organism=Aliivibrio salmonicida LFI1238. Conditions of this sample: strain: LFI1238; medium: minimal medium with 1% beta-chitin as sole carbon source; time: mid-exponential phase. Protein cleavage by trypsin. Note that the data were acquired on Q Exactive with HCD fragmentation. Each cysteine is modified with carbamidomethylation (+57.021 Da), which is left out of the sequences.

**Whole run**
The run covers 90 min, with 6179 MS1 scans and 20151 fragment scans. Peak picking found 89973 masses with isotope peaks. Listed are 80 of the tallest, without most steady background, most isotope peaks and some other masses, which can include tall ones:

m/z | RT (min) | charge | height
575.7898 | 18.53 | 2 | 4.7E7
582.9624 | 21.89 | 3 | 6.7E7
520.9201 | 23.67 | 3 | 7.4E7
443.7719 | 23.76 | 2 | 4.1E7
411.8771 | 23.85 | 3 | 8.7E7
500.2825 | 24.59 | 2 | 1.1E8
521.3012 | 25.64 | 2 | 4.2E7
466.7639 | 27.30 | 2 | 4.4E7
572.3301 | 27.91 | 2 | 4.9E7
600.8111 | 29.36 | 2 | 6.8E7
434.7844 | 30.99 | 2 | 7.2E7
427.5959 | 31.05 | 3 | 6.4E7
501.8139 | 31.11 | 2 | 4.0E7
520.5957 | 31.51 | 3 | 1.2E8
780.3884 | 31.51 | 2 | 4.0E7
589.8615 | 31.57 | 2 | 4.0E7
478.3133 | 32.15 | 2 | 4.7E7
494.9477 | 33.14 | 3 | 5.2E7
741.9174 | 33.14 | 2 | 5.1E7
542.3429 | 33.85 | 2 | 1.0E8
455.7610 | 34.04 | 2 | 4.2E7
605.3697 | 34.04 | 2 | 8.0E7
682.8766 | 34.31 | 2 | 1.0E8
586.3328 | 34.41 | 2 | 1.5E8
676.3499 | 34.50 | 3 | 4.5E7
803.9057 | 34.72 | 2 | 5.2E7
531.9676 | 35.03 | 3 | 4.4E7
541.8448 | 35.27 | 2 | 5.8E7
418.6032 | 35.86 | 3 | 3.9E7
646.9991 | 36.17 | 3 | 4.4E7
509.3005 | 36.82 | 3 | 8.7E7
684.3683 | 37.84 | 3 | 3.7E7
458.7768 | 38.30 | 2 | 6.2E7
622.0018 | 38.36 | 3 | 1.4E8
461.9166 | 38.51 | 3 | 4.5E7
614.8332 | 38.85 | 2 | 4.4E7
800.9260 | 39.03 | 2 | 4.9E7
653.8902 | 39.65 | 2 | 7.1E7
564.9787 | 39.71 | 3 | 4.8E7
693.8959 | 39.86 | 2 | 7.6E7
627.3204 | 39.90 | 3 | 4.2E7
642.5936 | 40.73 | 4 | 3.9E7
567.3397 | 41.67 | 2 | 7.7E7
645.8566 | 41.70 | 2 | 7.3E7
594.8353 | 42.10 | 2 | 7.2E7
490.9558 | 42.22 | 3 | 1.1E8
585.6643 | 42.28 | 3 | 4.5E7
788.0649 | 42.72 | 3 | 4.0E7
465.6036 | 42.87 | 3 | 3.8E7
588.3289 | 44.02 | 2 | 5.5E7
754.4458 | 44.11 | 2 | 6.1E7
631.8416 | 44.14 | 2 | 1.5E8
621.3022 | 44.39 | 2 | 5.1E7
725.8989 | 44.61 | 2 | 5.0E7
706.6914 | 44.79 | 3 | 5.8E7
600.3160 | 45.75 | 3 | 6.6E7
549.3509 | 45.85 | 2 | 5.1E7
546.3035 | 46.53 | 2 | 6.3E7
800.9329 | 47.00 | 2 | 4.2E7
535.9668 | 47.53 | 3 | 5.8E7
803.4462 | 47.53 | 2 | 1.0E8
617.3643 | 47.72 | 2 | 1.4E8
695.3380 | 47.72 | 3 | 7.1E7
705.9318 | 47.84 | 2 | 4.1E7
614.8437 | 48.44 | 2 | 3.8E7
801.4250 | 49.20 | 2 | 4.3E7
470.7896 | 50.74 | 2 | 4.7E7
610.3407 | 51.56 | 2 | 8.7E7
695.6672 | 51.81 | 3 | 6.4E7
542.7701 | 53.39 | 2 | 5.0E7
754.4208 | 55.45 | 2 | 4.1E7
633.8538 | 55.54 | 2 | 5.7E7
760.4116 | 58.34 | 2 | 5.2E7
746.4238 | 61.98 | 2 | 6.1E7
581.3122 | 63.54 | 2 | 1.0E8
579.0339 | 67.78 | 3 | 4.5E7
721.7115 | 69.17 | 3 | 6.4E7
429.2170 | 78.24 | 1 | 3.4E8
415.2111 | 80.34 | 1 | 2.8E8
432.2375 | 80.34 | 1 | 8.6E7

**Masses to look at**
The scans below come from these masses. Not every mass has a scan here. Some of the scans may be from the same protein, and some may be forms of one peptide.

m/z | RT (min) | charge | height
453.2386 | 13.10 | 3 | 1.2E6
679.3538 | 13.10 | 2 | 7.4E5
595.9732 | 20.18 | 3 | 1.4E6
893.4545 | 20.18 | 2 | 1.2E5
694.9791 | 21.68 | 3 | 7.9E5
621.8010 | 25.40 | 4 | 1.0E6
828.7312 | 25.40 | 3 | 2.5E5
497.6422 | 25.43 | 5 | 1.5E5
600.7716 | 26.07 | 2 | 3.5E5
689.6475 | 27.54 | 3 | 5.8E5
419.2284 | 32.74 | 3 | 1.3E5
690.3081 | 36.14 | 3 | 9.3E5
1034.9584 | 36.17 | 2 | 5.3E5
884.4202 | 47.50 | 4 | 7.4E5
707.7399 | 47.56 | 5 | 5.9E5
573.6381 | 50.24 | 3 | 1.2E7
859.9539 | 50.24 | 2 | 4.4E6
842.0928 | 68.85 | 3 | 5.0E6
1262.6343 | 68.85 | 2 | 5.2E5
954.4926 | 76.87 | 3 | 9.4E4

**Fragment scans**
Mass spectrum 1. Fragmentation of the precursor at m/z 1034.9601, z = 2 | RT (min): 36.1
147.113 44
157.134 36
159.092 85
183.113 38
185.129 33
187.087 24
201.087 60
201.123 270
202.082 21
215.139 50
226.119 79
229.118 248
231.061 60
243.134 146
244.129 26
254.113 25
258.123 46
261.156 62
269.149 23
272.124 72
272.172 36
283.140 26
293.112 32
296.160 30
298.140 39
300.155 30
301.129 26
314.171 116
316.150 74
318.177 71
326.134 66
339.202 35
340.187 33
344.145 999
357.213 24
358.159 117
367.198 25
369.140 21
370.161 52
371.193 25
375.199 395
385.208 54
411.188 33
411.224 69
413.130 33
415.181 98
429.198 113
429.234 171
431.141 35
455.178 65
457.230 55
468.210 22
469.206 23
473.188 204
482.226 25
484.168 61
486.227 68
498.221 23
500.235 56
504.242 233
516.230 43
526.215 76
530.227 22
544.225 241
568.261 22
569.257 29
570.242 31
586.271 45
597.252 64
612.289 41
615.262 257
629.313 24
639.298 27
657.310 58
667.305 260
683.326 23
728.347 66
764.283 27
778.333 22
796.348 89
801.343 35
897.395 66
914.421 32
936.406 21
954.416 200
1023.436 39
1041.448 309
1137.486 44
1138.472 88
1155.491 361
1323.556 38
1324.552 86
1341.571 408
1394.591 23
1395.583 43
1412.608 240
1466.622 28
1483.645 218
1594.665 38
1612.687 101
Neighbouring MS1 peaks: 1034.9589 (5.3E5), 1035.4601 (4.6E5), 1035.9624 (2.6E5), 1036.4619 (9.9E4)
Candidate: IDDIEAAWNSGTEYEGGNK, 99%
From: Glutamine synthetase (glnA, B6EGQ9)
Fragment ions: y1 = 147.11; W immonium = 159.09; internal EA = 201.09; a2 = 201.12; internal NS = 202.08; internal IE-CO = 215.14; b2 = 229.12; internal DD = 231.06; internal IE = 243.13; y2-NH3 = 244.13; internal EAA-H2O = 254.11; internal AW = 258.12; y2 = 261.16; internal EAA = 272.12; internal EY = 293.11; internal IEA-H2O = 296.16; internal WN = 301.13; internal IEA = 314.17; a3 = 316.15; y3 = 318.18; b3-H2O = 326.13; b3 = 344.15; internal DIE = 358.16; y4 = 375.20; internal IEAA = 385.21; internal DIEA = 429.20; a4 = 429.23; b4 = 457.23; internal DDIE = 473.19; y5-H2O = 486.23; y5 = 504.24; b5-H2O = 568.26; b5 = 586.27; a6 = 629.31; b6-H2O = 639.30; b6 = 657.31; y6 = 667.31; b7 = 728.35; y7-H2O = 778.33; y7 = 796.35; y8 = 897.40; b8 = 914.42; y9-H2O = 936.41; y9 = 954.42; y10-H2O = 1023.44; y10 = 1041.45; y11-H2O = 1137.49; y11-NH3 = 1138.47; y11 = 1155.49; y12-H2O = 1323.56; y12-NH3 = 1324.55; y12 = 1341.57; y13-H2O = 1394.59; y13-NH3 = 1395.58; y13 = 1412.61; y14-NH3 = 1466.62; y14 = 1483.65; y15-H2O = 1594.67; y15 = 1612.69

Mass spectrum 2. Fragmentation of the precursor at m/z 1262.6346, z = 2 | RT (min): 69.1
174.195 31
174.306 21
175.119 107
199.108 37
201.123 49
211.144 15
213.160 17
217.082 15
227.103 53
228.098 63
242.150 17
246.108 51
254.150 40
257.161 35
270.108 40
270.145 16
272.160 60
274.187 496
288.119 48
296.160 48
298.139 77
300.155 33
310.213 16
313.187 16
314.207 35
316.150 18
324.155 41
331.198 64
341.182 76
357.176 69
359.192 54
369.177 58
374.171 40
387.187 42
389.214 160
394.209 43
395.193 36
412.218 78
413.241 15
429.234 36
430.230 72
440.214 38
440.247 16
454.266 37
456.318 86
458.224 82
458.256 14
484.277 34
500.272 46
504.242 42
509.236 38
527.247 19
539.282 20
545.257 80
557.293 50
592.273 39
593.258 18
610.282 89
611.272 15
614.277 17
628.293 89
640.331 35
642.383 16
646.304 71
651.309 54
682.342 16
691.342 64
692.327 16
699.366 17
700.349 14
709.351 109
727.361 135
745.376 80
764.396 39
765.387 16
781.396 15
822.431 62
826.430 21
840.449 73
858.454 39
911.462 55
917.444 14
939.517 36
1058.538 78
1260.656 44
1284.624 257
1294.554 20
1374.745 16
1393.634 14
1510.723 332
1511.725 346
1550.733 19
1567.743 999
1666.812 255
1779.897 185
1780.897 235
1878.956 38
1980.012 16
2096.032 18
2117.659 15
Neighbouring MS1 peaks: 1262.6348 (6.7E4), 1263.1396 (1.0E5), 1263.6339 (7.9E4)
Candidate: STGLADTVLVGPEPEFFLFDDVR, 99%
From: Glutamine synthetase (glnA, B6EGQ9)
Fragment ions: y1 = 175.12; internal PE-CO = 199.11; internal TV = 201.12; internal VL = 213.16; internal DT = 217.08; internal PE = 227.10; b3-H2O = 228.10; internal GLA = 242.15; b3 = 246.11; internal VGP = 254.15; y2-NH3 = 257.16; internal ADT-H2O = 270.11; internal TGL = 272.16; y2 = 274.19; internal ADT = 288.12; internal DTV-H2O = 298.14; internal LAD = 300.16; internal TVL = 314.21; internal DTV = 316.15; internal PEP = 324.16; a4 = 331.20; b4-H2O = 341.18; internal GLAD = 357.18; b4 = 359.19; internal PEF = 374.17; internal ADTV = 387.19; y3 = 389.21; b5-H2O = 412.22; internal DTVL = 429.23; b5 = 430.23; y4 = 504.24; b6-H2O = 527.25; b6 = 545.26; b7-H2O = 628.29; b7 = 646.30; y5 = 651.31; b8-H2O = 727.36; b8 = 745.38; y6 = 764.40; internal PEFFLF = 781.40; b9-H2O = 840.45; b9 = 858.45; y7 = 911.46; b10-H2O = 939.52; y8 = 1058.54; y10 = 1284.62; y12 = 1510.72; y12 iso1 = 1511.73; y13 = 1567.74; y14 = 1666.81; y15 = 1779.90; y15 iso1 = 1780.90; y16 = 1878.96; y17 = 1980.01

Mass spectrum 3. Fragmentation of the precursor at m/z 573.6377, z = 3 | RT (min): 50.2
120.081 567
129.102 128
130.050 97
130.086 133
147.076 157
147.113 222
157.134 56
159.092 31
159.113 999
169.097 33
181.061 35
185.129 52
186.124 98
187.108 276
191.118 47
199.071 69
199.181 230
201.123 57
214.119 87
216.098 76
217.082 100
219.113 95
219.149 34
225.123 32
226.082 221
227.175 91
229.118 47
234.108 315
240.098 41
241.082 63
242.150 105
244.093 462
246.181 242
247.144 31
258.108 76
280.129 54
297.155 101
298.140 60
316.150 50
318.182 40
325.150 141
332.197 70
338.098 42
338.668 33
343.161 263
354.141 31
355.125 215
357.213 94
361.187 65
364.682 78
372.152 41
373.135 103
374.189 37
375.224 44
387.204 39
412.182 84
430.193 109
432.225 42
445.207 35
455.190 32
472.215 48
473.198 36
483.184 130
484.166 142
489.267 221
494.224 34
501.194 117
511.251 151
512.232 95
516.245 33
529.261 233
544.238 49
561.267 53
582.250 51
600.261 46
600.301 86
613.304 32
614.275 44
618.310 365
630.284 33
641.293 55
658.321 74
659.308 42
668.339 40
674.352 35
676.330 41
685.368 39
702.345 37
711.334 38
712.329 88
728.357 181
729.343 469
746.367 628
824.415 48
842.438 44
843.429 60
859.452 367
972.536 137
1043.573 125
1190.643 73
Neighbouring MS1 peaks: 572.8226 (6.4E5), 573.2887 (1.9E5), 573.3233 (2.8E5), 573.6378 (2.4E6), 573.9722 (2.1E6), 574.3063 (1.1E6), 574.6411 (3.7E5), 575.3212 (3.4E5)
Candidate: SVENVFALIQENEVK, 99%
From: Glutamine synthetase (glnA, B6EGQ9)
Fragment ions: F immonium = 120.08; y1-H2O = 129.10; y1-NH3 = 130.09; y1 = 147.11; internal AL-CO = 157.13; a2 = 159.11; b2-H2O = 169.10; internal AL = 185.13; internal NV-CO = 186.12; b2 = 187.11; internal FA-CO = 191.12; internal LI-CO = 199.18; internal VE-CO = 201.12; internal NV = 214.12; internal EN-CO = 216.10; internal FA = 219.11; internal VF-CO = 219.15; internal EN-H2O = 226.08; internal LI = 227.18; internal VE = 229.12; internal QE-H2O = 240.10; internal IQ = 242.15; internal EN = 244.09; y2 = 246.18; internal VF = 247.14; internal QE = 258.11; b3-H2O = 298.14; b3 = 316.15; internal VFA = 318.18; internal VEN-H2O = 325.15; internal FAL = 332.20; internal VEN = 343.16; internal QEN-H2O = 354.14; internal ENE-H2O = 355.13; y3-H2O = 357.21; internal NVF = 361.19; y6-H2O^2 = 364.68; internal QEN = 372.15; internal ENE = 373.14; y3 = 375.22; b4-H2O = 412.18; b4 = 430.19; internal NVFA = 432.23; y4 = 489.27; internal QENE = 501.19; b5-H2O = 511.25; b5-NH3 = 512.23; b5 = 529.26; y5-H2O = 600.30; y5 = 618.31; b6-H2O = 658.32; b6-NH3 = 659.31; b6 = 676.33; y6-H2O = 728.36; y6 = 746.37; b8-H2O = 842.44; b8-NH3 = 843.43; y7 = 859.45; y8 = 972.54; y9 = 1043.57; y10 = 1190.64

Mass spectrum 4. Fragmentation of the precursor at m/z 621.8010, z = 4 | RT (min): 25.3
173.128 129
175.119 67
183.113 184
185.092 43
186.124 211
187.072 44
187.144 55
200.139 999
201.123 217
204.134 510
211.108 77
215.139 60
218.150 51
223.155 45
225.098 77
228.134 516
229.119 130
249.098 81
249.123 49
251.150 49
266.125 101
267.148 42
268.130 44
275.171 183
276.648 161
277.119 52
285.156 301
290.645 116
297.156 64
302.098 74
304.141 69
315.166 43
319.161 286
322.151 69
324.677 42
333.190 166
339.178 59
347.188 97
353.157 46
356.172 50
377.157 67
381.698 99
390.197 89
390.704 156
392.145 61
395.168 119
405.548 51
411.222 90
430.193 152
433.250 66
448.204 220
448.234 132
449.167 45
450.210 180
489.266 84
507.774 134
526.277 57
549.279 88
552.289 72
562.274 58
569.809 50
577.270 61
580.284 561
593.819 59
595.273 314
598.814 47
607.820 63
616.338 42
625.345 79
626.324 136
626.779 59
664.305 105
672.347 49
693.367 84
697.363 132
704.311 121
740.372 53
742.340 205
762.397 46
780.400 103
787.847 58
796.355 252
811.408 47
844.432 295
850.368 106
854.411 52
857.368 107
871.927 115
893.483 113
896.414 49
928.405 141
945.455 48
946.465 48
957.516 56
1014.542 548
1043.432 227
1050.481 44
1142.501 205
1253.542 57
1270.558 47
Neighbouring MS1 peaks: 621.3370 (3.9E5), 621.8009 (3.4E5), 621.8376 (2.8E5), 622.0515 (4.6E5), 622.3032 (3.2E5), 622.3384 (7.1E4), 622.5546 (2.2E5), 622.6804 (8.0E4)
Candidate: GKEQHISIPSHQVDADFFEDGK, 99%
From: Glutamine synthetase (glnA, B6EGQ9)
Fragment ions: internal IS-CO = 173.13; internal IS-H2O = 183.11; internal PS = 185.09; b2 = 186.12; internal DA = 187.07; internal IS = 201.12; y2 = 204.13; internal HI-CO = 223.16; internal SH = 225.10; internal FE-CO = 249.12; internal HI = 251.15; internal QH = 266.13; internal FE = 277.12; b5^2 = 290.65; b3-H2O = 297.16; internal DAD = 302.10; internal PSH-H2O = 304.14; b3 = 315.17; y3 = 319.16; internal PSH = 322.15; b6^2 = 347.19; internal SHQ = 353.16; internal EQH-H2O = 377.16; b7-H2O^2 = 381.70; b7^2 = 390.70; internal FED = 392.15; internal EQH = 395.17; b11^3 = 405.55; y4-H2O = 430.19; y4 = 448.20; b12^3 = 448.23; internal DADF = 449.17; internal PSHQ = 450.21; internal PSHQV = 549.28; a5 = 552.29; b5-H2O = 562.27; b5 = 580.28; y5 = 595.27; b11-H2O^2 = 598.81; b11^2 = 607.82; y11-H2O^2 = 626.78; internal PSHQVD = 664.31; b6 = 693.37; y12^2 = 704.31; y6 = 742.34; b7-H2O = 762.40; b7 = 780.40; y14-NH3^2 = 787.85; y14^2 = 796.36; y7 = 857.37; b16^2 = 871.93; b8 = 893.48; y16^2 = 896.41; y8 = 928.41; b17^2 = 945.46; y9 = 1043.43; y10 = 1142.50; y11-NH3 = 1253.54; y11 = 1270.56
Likely interfering peptide: NIGIFAHVDAGK, 2+, precursor 621.34. Ions: b2 = 228.13; y3 = 275.17; b3 = 285.16; y4 = 390.20; y5 = 489.27; y6 = 626.32; y7 = 697.36; y8 = 844.43; y9 = 957.52; y10 = 1014.54

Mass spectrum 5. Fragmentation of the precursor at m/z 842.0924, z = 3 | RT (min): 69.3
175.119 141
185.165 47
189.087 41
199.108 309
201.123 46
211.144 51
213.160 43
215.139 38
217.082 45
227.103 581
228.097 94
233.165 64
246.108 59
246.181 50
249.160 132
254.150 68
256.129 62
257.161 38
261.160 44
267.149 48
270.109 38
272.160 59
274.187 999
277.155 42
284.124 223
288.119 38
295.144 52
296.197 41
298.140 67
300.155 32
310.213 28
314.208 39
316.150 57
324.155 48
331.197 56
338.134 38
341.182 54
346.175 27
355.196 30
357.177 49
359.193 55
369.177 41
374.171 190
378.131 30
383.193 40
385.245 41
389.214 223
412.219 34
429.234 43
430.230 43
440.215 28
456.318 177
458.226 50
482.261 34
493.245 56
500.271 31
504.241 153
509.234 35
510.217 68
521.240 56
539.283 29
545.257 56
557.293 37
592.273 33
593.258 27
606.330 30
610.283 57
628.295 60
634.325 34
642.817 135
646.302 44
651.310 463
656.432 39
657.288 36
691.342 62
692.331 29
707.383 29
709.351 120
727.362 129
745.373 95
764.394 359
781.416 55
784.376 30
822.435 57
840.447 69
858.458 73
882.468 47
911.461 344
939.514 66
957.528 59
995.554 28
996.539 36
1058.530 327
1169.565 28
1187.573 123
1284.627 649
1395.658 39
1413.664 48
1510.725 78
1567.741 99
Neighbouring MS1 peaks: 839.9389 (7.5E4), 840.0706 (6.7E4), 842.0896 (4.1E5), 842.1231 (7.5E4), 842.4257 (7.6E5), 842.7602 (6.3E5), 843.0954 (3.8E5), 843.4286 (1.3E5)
Same neutral mass as scan 2, at another charge and at about the same time. The peaks in common include scan 2's y4, y5, y6, y7, y8, y10, y12 and y13.
Candidate: STGLADTVLVGPEPEFFLFDDVR, 99%
From: Glutamine synthetase (glnA, B6EGQ9)
Fragment ions: y1 = 175.12; internal VL-CO = 185.17; b2 = 189.09; internal PE-CO = 199.11; internal TV = 201.12; internal VL = 213.16; internal DT = 217.08; internal PE = 227.10; b3-H2O = 228.10; internal FL-CO = 233.17; b3 = 246.11; internal VGP = 254.15; y2-NH3 = 257.16; internal FL = 261.16; internal FF-CO = 267.15; internal ADT-H2O = 270.11; internal TGL = 272.16; y2 = 274.19; internal GPE = 284.12; internal ADT = 288.12; internal FF = 295.14; internal TVL-H2O = 296.20; internal DTV-H2O = 298.14; internal LAD = 300.16; internal TVL = 314.21; internal DTV = 316.15; internal PEP = 324.16; a4 = 331.20; b4-H2O = 341.18; internal GLAD = 357.18; b4 = 359.19; internal PEF = 374.17; internal FDD = 378.13; internal VGPE = 383.19; y3 = 389.21; b5-H2O = 412.22; internal DTVL = 429.23; b5 = 430.23; y4 = 504.24; internal PEFF = 521.24; b6 = 545.26; b7-H2O = 628.30; internal PEFFL = 634.33; y10^2 = 642.82; b7 = 646.30; y5 = 651.31; b8-H2O = 727.36; b8 = 745.37; y6 = 764.39; y13^2 = 784.38; b9-H2O = 840.45; b9 = 858.46; y7 = 911.46; b10-H2O = 939.51; b10 = 957.53; b11-H2O = 996.54; y8 = 1058.53; y9-H2O = 1169.57; y9 = 1187.57; y10 = 1284.63; y11-H2O = 1395.66; y11 = 1413.66; y12 = 1510.73; y13 = 1567.74

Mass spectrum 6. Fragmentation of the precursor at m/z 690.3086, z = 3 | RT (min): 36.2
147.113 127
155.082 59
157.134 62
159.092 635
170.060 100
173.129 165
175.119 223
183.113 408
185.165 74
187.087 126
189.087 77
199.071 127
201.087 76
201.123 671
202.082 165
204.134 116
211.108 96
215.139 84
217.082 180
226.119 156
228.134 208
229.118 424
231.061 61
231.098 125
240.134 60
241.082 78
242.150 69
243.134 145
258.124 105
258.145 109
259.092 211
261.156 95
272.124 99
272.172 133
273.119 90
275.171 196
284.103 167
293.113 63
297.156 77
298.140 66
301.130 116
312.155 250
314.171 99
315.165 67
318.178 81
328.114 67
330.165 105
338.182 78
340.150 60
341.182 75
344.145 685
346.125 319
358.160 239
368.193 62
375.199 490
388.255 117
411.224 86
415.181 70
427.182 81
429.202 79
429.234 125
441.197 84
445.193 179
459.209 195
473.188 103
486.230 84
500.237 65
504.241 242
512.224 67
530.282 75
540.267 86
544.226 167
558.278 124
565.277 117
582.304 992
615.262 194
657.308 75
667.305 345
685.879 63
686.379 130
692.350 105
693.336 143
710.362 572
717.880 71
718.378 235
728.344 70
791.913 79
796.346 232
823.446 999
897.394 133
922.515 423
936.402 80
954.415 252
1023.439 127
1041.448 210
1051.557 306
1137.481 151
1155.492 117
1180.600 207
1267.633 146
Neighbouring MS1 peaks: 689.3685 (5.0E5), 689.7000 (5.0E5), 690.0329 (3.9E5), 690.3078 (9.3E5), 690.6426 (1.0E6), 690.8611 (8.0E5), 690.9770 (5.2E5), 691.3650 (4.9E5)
Same neutral mass as scan 1, in a different charge state and at about the same time. Shared peaks include that scan's y4, y5, y6, y7, y8, y9, y10 and y11.
Candidate: IDDIEAAWNSGTEYEGGNK, 99%
From: Glutamine synthetase (glnA, B6EGQ9)
Fragment ions: y1 = 147.11; W immonium = 159.09; a2 = 201.12; b2-H2O = 211.11; b2 = 229.12; y2 = 261.16; internal EAA = 272.12; internal IEA = 314.17; y3 = 318.18; internal DIE-H2O = 340.15; b3 = 344.15; internal DIE = 358.16; y4 = 375.20; internal DDIE = 473.19; y5-H2O = 486.23; y5 = 504.24; y10-H2O^2 = 512.22; b6 = 657.31; y6 = 667.31; b7 = 728.34; y7 = 796.35; y8 = 897.39; y9-H2O = 936.40; y9 = 954.42; y10-H2O = 1023.44; y10 = 1041.45; y11-H2O = 1137.48; y11 = 1155.49

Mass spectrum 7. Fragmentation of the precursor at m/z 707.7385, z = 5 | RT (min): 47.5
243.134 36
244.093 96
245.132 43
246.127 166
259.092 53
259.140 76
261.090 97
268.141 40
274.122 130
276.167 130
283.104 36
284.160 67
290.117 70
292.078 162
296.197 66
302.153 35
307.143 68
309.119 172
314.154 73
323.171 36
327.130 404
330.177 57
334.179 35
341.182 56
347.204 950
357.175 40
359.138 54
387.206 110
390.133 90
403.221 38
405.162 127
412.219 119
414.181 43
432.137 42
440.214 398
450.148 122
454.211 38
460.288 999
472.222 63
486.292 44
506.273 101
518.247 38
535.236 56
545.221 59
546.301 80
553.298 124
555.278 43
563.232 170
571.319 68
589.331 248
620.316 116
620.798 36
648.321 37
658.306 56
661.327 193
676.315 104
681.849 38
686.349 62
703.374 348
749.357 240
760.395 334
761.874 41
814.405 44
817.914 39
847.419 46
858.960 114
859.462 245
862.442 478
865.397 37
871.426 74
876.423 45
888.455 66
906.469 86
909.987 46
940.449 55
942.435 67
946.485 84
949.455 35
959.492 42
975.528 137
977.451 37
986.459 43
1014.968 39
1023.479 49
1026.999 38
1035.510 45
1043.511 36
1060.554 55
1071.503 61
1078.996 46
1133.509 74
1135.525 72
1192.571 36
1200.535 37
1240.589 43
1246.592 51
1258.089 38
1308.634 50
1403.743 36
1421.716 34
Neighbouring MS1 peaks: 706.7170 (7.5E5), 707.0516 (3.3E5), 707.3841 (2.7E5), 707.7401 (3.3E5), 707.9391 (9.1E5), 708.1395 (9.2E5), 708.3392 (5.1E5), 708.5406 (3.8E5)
Candidate: SAMCLIMEEMGLVVEAHHHEVATAGQNEIATR, 90%
From: Glutamine synthetase (glnA, B6EGQ9)
Fragment ions: y2-NH3 = 259.14; y2 = 276.17; b3 = 290.12; internal MGL = 302.15; y3-NH3 = 330.18; y3 = 347.20; internal NEI = 357.18; internal CLI = 387.21; internal MEE = 390.13; internal MCL = 405.16; b4-H2O = 432.14; b4 = 450.15; y4 = 460.29; internal MCLI = 518.25; a5 = 535.24; b5-H2O = 545.22; b5 = 563.23; y5-H2O = 571.32; y5 = 589.33; a6 = 648.32; b6-H2O = 658.31; b6 = 676.32; y6-NH3 = 686.35; y6 = 703.37; y7-NH3 = 814.41; y8-NH3 = 871.43; y8 = 888.46; b17-H2O^2 = 942.44; y9 = 959.49; y19-NH3^2 = 1027.00; y19^2 = 1035.51; y10-NH3 = 1043.51

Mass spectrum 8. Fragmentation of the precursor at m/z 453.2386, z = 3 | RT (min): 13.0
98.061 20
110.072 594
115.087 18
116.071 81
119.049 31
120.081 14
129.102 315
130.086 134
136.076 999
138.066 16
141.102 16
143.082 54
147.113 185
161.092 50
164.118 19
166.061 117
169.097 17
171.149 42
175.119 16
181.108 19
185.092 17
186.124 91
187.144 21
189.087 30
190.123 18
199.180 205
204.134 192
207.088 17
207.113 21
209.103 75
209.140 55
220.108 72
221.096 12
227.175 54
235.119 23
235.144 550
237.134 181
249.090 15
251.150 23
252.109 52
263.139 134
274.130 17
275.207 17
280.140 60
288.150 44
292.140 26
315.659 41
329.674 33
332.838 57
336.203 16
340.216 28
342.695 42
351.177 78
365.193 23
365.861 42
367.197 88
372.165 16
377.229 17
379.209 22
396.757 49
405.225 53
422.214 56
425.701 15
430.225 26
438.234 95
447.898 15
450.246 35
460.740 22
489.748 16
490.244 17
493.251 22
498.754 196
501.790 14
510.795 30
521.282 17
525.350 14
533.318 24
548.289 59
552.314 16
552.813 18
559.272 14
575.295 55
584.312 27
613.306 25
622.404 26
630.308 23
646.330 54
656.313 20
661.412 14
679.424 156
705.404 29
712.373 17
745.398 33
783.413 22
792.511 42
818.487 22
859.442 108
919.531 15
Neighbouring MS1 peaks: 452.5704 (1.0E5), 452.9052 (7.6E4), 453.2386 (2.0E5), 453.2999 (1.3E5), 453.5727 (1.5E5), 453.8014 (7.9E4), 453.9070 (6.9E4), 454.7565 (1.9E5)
Candidate: YVVHNVAHAYGK, 99%
From: Glutamine synthetase (glnA, B6EGQ9)
Fragment ions: H immonium = 110.07; y1-H2O = 129.10; y1-NH3 = 130.09; Y immonium = 136.08; y1 = 147.11; internal AH-CO = 181.11; y2-H2O = 186.12; y2 = 204.13; internal AH = 209.10; internal VH-CO = 209.14; a2 = 235.14; internal VH = 237.13; internal HN = 252.11; b2 = 263.14; internal AHA = 280.14; y5^2 = 288.15; y9^3 = 332.84; internal VVH = 336.20; internal VHN = 351.18; y10^3 = 365.86; y3 = 367.20; internal HAY = 372.17; internal VAHA = 379.21; internal HNVA = 422.21; y8^2 = 430.23; y4 = 438.23; internal VVHN = 450.25; b8^2 = 460.74; y9-NH3^2 = 490.24; y9^2 = 498.75; y10^2 = 548.29; y5 = 575.30; b5 = 613.31; y6 = 646.33; b6 = 712.37; y7 = 745.40; b7 = 783.41; y8 = 859.44

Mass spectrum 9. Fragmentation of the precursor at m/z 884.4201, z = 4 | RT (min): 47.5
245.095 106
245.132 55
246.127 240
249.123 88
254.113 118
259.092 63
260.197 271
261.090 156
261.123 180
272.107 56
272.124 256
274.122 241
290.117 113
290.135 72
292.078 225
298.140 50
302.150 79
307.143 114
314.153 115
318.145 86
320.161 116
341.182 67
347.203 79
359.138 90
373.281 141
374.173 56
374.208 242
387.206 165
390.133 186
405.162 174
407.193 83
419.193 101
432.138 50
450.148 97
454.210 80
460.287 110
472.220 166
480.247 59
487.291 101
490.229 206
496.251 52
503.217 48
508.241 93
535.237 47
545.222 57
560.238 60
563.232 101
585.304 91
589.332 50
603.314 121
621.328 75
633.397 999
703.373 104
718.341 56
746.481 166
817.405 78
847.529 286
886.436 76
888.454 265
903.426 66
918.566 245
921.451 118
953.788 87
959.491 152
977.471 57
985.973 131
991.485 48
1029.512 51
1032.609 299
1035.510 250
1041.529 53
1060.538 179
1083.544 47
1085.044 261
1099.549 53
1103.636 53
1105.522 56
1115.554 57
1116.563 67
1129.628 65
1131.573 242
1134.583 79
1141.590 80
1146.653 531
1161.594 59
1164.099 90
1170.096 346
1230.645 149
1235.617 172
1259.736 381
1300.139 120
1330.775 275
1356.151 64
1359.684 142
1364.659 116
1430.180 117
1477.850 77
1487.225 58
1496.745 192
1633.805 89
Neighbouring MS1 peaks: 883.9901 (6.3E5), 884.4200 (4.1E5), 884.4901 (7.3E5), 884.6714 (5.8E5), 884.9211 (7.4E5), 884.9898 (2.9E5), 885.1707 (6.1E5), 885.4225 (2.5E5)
Same neutral mass as scan 7, at another charge and at about the same time. The peaks in common include scan 7's b5, y3, y4, y5, y6, y8, y9 and y19^2.
Candidate: SAMCLIMEEMGLVVEAHHHEVATAGQNEIATR, 99%
From: Glutamine synthetase (glnA, B6EGQ9)
Fragment ions: b3-H2O = 272.11; b3 = 290.12; internal MGL = 302.15; y3 = 347.20; internal IME = 374.17; internal CLI = 387.21; internal MEE = 390.13; internal MCL = 405.16; b4-H2O = 432.14; b4 = 450.15; y4 = 460.29; y9^2 = 480.25; internal IMEE = 503.22; a5 = 535.24; b5-H2O = 545.22; b5 = 563.23; y5 = 589.33; y6 = 703.37; y15^2 = 817.41; y8 = 888.45; y17^2 = 921.45; y26^3 = 953.79; y9 = 959.49; y18^2 = 985.97; y27^3 = 991.49; y19^2 = 1035.51; y10 = 1060.54; y20^2 = 1085.04; y11 = 1131.57; y21^2 = 1141.59; y22^2 = 1170.10; y12 = 1230.65; y23^2 = 1235.62; y24^2 = 1300.14; y25-NH3^2 = 1356.15; y13 = 1359.68; y25^2 = 1364.66; y26^2 = 1430.18; y14 = 1496.75; y15 = 1633.81
Likely interfering peptide: TSTFALNNATLPYIIK, 2+, precursor 883.99. Ions: y2 = 260.20; b3 = 290.14; y3 = 373.28; b5 = 508.24; b6 = 621.33; y5 = 633.40; y6 = 746.48; y7 = 847.53; y8 = 918.57; y9 = 1032.61; b11 = 1134.58; y10 = 1146.65; y11 = 1259.74; y12 = 1330.78; y13 = 1477.85

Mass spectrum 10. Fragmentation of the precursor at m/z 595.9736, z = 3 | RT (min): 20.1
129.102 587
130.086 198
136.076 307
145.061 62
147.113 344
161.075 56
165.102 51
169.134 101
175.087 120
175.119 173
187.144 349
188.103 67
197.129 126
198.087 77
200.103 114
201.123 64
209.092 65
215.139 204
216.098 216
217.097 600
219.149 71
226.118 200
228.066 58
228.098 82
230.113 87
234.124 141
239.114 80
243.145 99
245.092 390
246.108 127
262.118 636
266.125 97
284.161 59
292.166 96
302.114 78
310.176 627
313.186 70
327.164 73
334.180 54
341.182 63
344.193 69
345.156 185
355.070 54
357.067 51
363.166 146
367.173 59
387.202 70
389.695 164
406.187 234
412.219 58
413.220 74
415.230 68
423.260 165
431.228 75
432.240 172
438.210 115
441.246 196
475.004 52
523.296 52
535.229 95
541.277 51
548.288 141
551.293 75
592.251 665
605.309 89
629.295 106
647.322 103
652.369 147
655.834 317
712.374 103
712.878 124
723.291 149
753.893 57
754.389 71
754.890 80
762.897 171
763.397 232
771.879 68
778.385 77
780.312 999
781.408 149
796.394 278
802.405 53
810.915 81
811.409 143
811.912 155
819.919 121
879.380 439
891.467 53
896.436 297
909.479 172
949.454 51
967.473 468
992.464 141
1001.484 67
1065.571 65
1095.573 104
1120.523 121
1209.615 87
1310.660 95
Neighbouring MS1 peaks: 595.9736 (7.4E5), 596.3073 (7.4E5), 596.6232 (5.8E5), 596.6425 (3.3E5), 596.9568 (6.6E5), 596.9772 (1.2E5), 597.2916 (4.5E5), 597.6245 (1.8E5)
Candidate: FNTLTNKADETQIYK, 99%
From: Glutamine synthetase (glnA, B6EGQ9)
Fragment ions: y1-H2O = 129.10; y1-NH3 = 130.09; Y immonium = 136.08; y1 = 147.11; a2 = 234.12; b2-NH3 = 245.09; b2 = 262.12; y2-H2O = 292.17; y2 = 310.18; internal TNK = 344.19; b3-H2O = 345.16; b3 = 363.17; internal TNKA = 415.23; y3 = 423.26; y9^2 = 548.29; y10^2 = 605.31; y11-NH3^2 = 647.32; y5 = 652.37; y11^2 = 655.83; y12^2 = 712.37; y12^2 iso1 = 712.88; y13-H2O^2 = 753.89; y13-NH3^2 = 754.39; y13-NH3^2 iso1 = 754.89; y13^2 = 762.90; y6-H2O = 763.40; y6 = 781.41; b7-NH3 = 802.41; y14-H2O^2 = 810.92; y14^2 = 819.92; y7 = 896.44; y8-H2O = 949.45; y8 = 967.47; y9 = 1095.57; y10 = 1209.62; y11 = 1310.66
Likely interfering peptide: SGTLATHQIVGMGEACR, 3+, precursor 596.62. Ions: b2 = 145.06; y1 = 175.12; b3 = 246.11; y3 = 406.19; y4 = 535.23; y5 = 592.25; y6 = 723.29; y7 = 780.31; b8 = 796.39; y8 = 879.38; b9 = 909.48; y9 = 992.46; b11 = 1065.57; y10 = 1120.52

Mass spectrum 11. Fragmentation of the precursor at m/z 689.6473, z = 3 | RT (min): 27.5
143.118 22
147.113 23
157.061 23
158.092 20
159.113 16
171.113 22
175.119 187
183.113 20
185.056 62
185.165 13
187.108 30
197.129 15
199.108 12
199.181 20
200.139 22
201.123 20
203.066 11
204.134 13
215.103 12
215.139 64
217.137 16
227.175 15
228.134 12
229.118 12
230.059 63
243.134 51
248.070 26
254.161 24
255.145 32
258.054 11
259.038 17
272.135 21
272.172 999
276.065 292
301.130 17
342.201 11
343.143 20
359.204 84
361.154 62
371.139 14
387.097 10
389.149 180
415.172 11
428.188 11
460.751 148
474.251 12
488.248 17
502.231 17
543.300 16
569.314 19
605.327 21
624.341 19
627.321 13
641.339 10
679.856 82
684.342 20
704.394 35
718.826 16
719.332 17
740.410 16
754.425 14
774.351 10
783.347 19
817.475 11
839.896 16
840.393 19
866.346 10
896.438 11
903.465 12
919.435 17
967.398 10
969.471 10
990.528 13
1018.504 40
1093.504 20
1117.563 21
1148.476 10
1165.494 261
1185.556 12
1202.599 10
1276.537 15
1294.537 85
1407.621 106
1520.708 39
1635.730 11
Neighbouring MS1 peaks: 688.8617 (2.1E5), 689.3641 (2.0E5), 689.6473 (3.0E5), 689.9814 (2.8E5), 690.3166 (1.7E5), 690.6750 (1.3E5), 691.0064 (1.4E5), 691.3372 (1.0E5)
Candidate: CDILEPTTMQGYDRDPR, 90%
From: Glutamine synthetase (glnA, B6EGQ9)
Fragment ions: y1-NH3 = 158.09; internal PT-CO = 171.11; y1 = 175.12; internal PT = 199.11; internal IL-CO = 199.18; internal DI-CO = 201.12; internal LE-CO = 215.14; internal IL = 227.18; internal DI = 229.12; internal LE = 243.13; a2 = 248.07; y2-H2O = 254.16; y2-NH3 = 255.15; b2-H2O = 258.05; internal DR = 272.14; y2 = 272.17; b2 = 276.07; internal DIL = 342.20; a3 = 361.15; b3-H2O = 371.14; b3 = 389.15; b4 = 502.23; y4 = 543.30; y12^2 = 718.83; y12^2 iso1 = 719.33; y13-H2O^2 = 774.35; y13^2 = 783.35; y14^2 = 839.90; y14^2 iso1 = 840.39; y15^2 = 896.44

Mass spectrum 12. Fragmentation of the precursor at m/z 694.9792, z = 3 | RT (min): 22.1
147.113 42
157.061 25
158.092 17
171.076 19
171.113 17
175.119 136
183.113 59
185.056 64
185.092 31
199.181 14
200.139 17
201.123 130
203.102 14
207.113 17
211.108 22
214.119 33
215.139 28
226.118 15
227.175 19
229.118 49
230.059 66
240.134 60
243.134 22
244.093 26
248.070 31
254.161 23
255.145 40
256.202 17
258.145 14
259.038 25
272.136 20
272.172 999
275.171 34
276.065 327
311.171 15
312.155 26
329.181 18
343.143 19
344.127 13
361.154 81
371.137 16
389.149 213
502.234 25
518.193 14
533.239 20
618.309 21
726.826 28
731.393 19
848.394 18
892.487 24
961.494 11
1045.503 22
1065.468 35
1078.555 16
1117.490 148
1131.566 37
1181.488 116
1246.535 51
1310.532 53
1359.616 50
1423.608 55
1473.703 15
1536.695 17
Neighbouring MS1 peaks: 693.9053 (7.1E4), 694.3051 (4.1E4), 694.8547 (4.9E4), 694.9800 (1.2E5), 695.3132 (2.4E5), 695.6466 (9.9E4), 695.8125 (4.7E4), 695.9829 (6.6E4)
Against scan 11, the neutral mass is about 16.00 Da heavier. The peaks in common include scan 11's b2, b3, b4, y1 and y2. Shifted by that mass, divided by the ion's charge: scan 11's y12^2 to 726.83.
Candidate: CDILEPTTM[Oxidation]QGYDRDPR, 90%
From: Glutamine synthetase (glnA, B6EGQ9)
Fragment ions: y1-NH3 = 158.09; y1 = 175.12; internal TT-H2O = 185.09; internal IL-CO = 199.18; internal DI-CO = 201.12; internal TT = 203.10; internal LE-CO = 215.14; internal IL = 227.18; internal DI = 229.12; internal LE = 243.13; a2 = 248.07; y2-H2O = 254.16; y2-NH3 = 255.15; internal DR = 272.14; y2 = 272.17; b2 = 276.07; a3 = 361.15; b3-H2O = 371.14; b3 = 389.15; b4 = 502.23; y12^2 = 726.83

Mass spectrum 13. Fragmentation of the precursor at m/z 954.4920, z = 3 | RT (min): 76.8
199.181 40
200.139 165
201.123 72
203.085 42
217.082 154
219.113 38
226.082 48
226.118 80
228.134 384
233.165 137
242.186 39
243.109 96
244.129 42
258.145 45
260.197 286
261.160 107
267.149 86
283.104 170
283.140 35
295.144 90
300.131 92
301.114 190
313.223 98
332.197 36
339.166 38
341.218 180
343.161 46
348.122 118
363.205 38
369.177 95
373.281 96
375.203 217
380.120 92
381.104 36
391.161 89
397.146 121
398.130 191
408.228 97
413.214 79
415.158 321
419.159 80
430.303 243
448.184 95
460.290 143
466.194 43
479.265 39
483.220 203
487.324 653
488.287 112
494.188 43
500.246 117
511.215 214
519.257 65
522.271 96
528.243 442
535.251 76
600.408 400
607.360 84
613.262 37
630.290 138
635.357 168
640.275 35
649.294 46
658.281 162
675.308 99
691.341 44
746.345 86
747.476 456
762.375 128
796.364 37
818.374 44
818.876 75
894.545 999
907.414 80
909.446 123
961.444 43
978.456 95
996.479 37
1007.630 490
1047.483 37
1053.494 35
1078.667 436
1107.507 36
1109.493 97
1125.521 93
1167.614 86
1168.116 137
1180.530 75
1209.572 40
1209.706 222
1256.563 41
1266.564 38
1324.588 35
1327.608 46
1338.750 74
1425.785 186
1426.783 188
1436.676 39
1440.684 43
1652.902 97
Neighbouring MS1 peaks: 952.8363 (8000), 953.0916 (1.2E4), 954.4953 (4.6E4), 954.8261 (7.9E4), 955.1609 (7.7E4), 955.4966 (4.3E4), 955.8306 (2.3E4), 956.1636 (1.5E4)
Candidate: DGQNLFAGDKYGGLSEMAIFFIGGIIK, 99%
From: Glutamine synthetase (glnA, B6EGQ9)
Fragment ions: internal NL-CO = 200.14; internal LS = 201.12; internal MA = 203.09; internal SE = 217.08; internal FA = 219.11; internal NL = 228.13; internal LF-CO = 233.17; y2-H2O = 242.19; internal QN = 243.11; internal DK = 244.13; internal GLS = 258.15; y2 = 260.20; internal LF = 261.16; internal FF-CO = 267.15; b3-H2O = 283.10; internal FF = 295.14; internal GQN = 300.13; b3 = 301.11; internal LFA = 332.20; internal IGGI = 341.22; internal SEM = 348.12; y3 = 373.28; internal NLF = 375.20; internal FAGD = 391.16; b4-H2O = 397.15; b4-NH3 = 398.13; internal IFF = 408.23; internal GQNL = 413.21; b4 = 415.16; internal SEMA = 419.16; y4 = 430.30; internal AIFF = 479.27; y5 = 487.32; a5 = 500.25; b5-NH3 = 511.22; b5 = 528.24; y6 = 600.41; b6-NH3 = 658.28; b6 = 675.31; b7 = 746.35; y7 = 747.48; b16-NH3^2 = 818.37; b16-NH3^2 iso1 = 818.88; y8 = 894.55; y9 = 1007.63; y10 = 1078.67; y22^2 = 1167.61; y22^2 iso1 = 1168.12; y11 = 1209.71; y12 = 1338.75; y13 = 1425.79; y13 iso1 = 1426.78; b14 = 1436.68; y16 = 1652.90

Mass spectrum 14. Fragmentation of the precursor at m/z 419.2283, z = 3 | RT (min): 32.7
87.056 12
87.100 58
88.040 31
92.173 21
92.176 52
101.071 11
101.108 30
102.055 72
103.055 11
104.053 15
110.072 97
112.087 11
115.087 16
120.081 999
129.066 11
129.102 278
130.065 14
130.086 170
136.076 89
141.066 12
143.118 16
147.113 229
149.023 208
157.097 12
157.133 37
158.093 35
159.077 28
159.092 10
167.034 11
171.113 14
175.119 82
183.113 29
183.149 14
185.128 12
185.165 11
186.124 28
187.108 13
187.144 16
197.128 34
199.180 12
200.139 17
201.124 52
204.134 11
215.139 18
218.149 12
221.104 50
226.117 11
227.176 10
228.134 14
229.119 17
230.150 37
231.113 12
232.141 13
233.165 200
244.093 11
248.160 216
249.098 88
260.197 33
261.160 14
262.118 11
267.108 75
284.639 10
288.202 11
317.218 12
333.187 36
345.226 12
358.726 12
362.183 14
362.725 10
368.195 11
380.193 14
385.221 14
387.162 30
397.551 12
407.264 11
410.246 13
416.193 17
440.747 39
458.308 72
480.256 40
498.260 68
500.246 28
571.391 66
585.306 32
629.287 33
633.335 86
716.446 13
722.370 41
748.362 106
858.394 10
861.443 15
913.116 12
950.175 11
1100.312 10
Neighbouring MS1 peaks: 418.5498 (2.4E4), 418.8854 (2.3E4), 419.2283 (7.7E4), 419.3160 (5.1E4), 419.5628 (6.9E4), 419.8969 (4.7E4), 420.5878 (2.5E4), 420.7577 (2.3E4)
Candidate: FIDLRFTDTK, 90%
From: Glutamine synthetase (glnA, B6EGQ9)
Fragment ions: D immonium = 88.04; K immonium = 101.11; R-NH3 immonium = 112.09; F immonium = 120.08; y1-H2O = 129.10; y1-NH3 = 130.09; y1 = 147.11; internal ID-CO = 201.12; internal ID = 229.12; y2-H2O = 230.15; a2 = 233.17; y2 = 248.16; b2 = 261.16; internal DLR = 385.22; y7^2 = 440.75; y8^2 = 498.26

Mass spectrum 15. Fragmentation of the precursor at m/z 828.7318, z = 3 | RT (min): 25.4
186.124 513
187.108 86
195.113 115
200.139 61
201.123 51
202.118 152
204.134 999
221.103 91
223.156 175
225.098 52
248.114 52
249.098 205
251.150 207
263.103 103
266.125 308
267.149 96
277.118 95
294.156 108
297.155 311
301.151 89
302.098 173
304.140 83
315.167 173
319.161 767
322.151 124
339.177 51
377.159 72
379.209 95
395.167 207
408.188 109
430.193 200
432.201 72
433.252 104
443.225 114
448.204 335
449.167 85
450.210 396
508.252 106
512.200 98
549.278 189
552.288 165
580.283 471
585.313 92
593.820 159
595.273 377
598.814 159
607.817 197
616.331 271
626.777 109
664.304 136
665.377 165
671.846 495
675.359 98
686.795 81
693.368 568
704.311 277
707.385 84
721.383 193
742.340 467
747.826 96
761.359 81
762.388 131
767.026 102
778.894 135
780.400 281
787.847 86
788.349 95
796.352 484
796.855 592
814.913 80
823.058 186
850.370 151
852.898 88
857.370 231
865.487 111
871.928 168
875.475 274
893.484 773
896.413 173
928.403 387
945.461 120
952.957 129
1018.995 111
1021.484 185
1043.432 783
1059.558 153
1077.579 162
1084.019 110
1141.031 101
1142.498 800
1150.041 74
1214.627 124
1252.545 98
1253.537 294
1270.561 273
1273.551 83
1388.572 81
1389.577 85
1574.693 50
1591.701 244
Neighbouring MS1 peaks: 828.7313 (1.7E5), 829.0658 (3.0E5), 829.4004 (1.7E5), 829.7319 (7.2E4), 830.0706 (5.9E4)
Same neutral mass as scan 4, at another charge and at about the same time. The peaks in common include that scan's y7, y8, y9, y10, y11, y12^2, y14^2 and y16^2.
Candidate: GKEQHISIPSHQVDADFFEDGK, 99%
From: Glutamine synthetase (glnA, B6EGQ9)
Fragment ions: b2 = 186.12; y2-NH3 = 187.11; internal IS = 201.12; y2 = 204.13; internal HI-CO = 223.16; internal SH = 225.10; internal HI = 251.15; internal DF = 263.10; internal QH = 266.13; internal FE = 277.12; b3-H2O = 297.16; y3-H2O = 301.15; internal DAD = 302.10; internal PSH-H2O = 304.14; b3 = 315.17; y3 = 319.16; internal PSH = 322.15; internal EQH-H2O = 377.16; internal QHI = 379.21; internal EQH = 395.17; y4-H2O = 430.19; b4 = 443.23; y4 = 448.20; internal DADF = 449.17; internal PSHQ = 450.21; internal EQHI = 508.25; internal PSHQV = 549.28; a5 = 552.29; b5 = 580.28; y5 = 595.27; b11-H2O^2 = 598.81; b11^2 = 607.82; y11-H2O^2 = 626.78; internal PSHQVD = 664.30; a6 = 665.38; b12^2 = 671.85; b6-H2O = 675.36; b6 = 693.37; y12^2 = 704.31; b13^2 = 721.38; y6 = 742.34; y13^2 = 747.83; b7-H2O = 762.39; y20^3 = 767.03; b14^2 = 778.89; b7 = 780.40; y14-NH3^2 = 787.85; y14-NH3^2 iso1 = 788.35; y14^2 = 796.35; y14^2 iso1 = 796.86; p-NH3^3 = 823.06; y15^2 = 852.90; y7 = 857.37; a8 = 865.49; b16^2 = 871.93; b8-H2O = 875.48; b8 = 893.48; y16^2 = 896.41; y8 = 928.40; b17^2 = 945.46; y17^2 = 952.96; b18^2 = 1019.00; y18^2 = 1021.48; y9 = 1043.43; b10-H2O = 1059.56; b20^2 = 1141.03; y10 = 1142.50; y20^2 = 1150.04; b11 = 1214.63; y11-H2O = 1252.55; y11-NH3 = 1253.54; y11 = 1270.56; y14 = 1591.70

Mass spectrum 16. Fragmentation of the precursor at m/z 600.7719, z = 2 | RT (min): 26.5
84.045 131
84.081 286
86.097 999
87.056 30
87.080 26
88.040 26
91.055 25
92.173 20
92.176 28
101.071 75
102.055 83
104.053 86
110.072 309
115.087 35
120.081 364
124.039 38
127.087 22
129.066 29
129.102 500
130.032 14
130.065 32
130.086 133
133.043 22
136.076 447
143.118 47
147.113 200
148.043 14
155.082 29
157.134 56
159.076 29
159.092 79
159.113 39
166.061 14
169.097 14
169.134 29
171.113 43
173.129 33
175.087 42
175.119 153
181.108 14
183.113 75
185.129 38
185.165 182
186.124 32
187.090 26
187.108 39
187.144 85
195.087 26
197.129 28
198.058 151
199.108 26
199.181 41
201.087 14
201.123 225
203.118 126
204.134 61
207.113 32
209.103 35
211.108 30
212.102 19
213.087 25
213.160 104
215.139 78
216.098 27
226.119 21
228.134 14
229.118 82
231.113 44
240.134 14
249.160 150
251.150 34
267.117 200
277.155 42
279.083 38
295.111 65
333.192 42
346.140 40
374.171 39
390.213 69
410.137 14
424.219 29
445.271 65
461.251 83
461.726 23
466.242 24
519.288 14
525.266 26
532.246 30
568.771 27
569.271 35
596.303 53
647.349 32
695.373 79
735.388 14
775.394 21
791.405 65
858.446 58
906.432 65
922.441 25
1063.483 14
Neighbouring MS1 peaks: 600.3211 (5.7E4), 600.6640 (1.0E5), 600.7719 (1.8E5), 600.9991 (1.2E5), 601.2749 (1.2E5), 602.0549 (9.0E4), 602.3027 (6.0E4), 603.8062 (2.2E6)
Candidate: M[Oxidation]FDGSSVAGWK, 99%
From: Glutamine synthetase (glnA, B6EGQ9)
Fragment ions: K-NH3 immonium = 84.08; D immonium = 88.04; M immonium = 104.05; F immonium = 120.08; y1-H2O = 129.10; y1-NH3 = 130.09; y1 = 147.11; W immonium = 159.09; b2-CH4SO = 231.11; a2 = 267.12; b2 = 295.11; y2 = 333.19; b3-CH4SO = 346.14; y3 = 390.21; b3 = 410.14; y4 = 461.25; p-CH4SO^2 = 568.77; p-CH4SO^2 iso1 = 569.27; y6 = 647.35; y8 = 791.41; y9 = 906.43

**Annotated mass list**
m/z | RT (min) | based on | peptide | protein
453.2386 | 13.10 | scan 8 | YVVHNVAHAYGK | glnA
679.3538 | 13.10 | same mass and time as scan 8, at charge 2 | YVVHNVAHAYGK | glnA
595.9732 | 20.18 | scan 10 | FNTLTNKADETQIYK | glnA
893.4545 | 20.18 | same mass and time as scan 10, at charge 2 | FNTLTNKADETQIYK | glnA
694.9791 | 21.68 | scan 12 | CDILEPTTM[Oxidation]QGYDRDPR | glnA
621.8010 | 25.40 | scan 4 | GKEQHISIPSHQVDADFFEDGK | glnA
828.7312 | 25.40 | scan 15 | GKEQHISIPSHQVDADFFEDGK | glnA
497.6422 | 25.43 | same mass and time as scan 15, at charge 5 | GKEQHISIPSHQVDADFFEDGK | glnA
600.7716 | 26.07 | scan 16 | M[Oxidation]FDGSSVAGWK | glnA
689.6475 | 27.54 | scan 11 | CDILEPTTMQGYDRDPR | glnA
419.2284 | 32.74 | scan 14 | FIDLRFTDTK | glnA
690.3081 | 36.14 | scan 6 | IDDIEAAWNSGTEYEGGNK | glnA
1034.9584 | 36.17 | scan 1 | IDDIEAAWNSGTEYEGGNK | glnA
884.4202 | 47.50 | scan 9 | SAMCLIMEEMGLVVEAHHHEVATAGQNEIATR | glnA
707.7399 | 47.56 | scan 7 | SAMCLIMEEMGLVVEAHHHEVATAGQNEIATR | glnA
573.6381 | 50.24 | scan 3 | SVENVFALIQENEVK | glnA
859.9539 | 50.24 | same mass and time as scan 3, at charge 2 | SVENVFALIQENEVK | glnA
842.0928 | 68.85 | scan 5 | STGLADTVLVGPEPEFFLFDDVR | glnA
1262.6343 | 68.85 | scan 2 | STGLADTVLVGPEPEFFLFDDVR | glnA
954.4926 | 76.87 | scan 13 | DGQNLFAGDKYGGLSEMAIFFIGGIIK | glnA

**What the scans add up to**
- Scans 1, 2, 3, 4, 5, 6, 7, 8, 9, 10, 11, 12, 13, 14, 15 and 16: 11 peptides of Glutamine synthetase (glnA, B6EGQ9). These scans cover residues 2-59, 90-106, 118-140, 152-170, 194-252 and 278-304 of its 469 residues.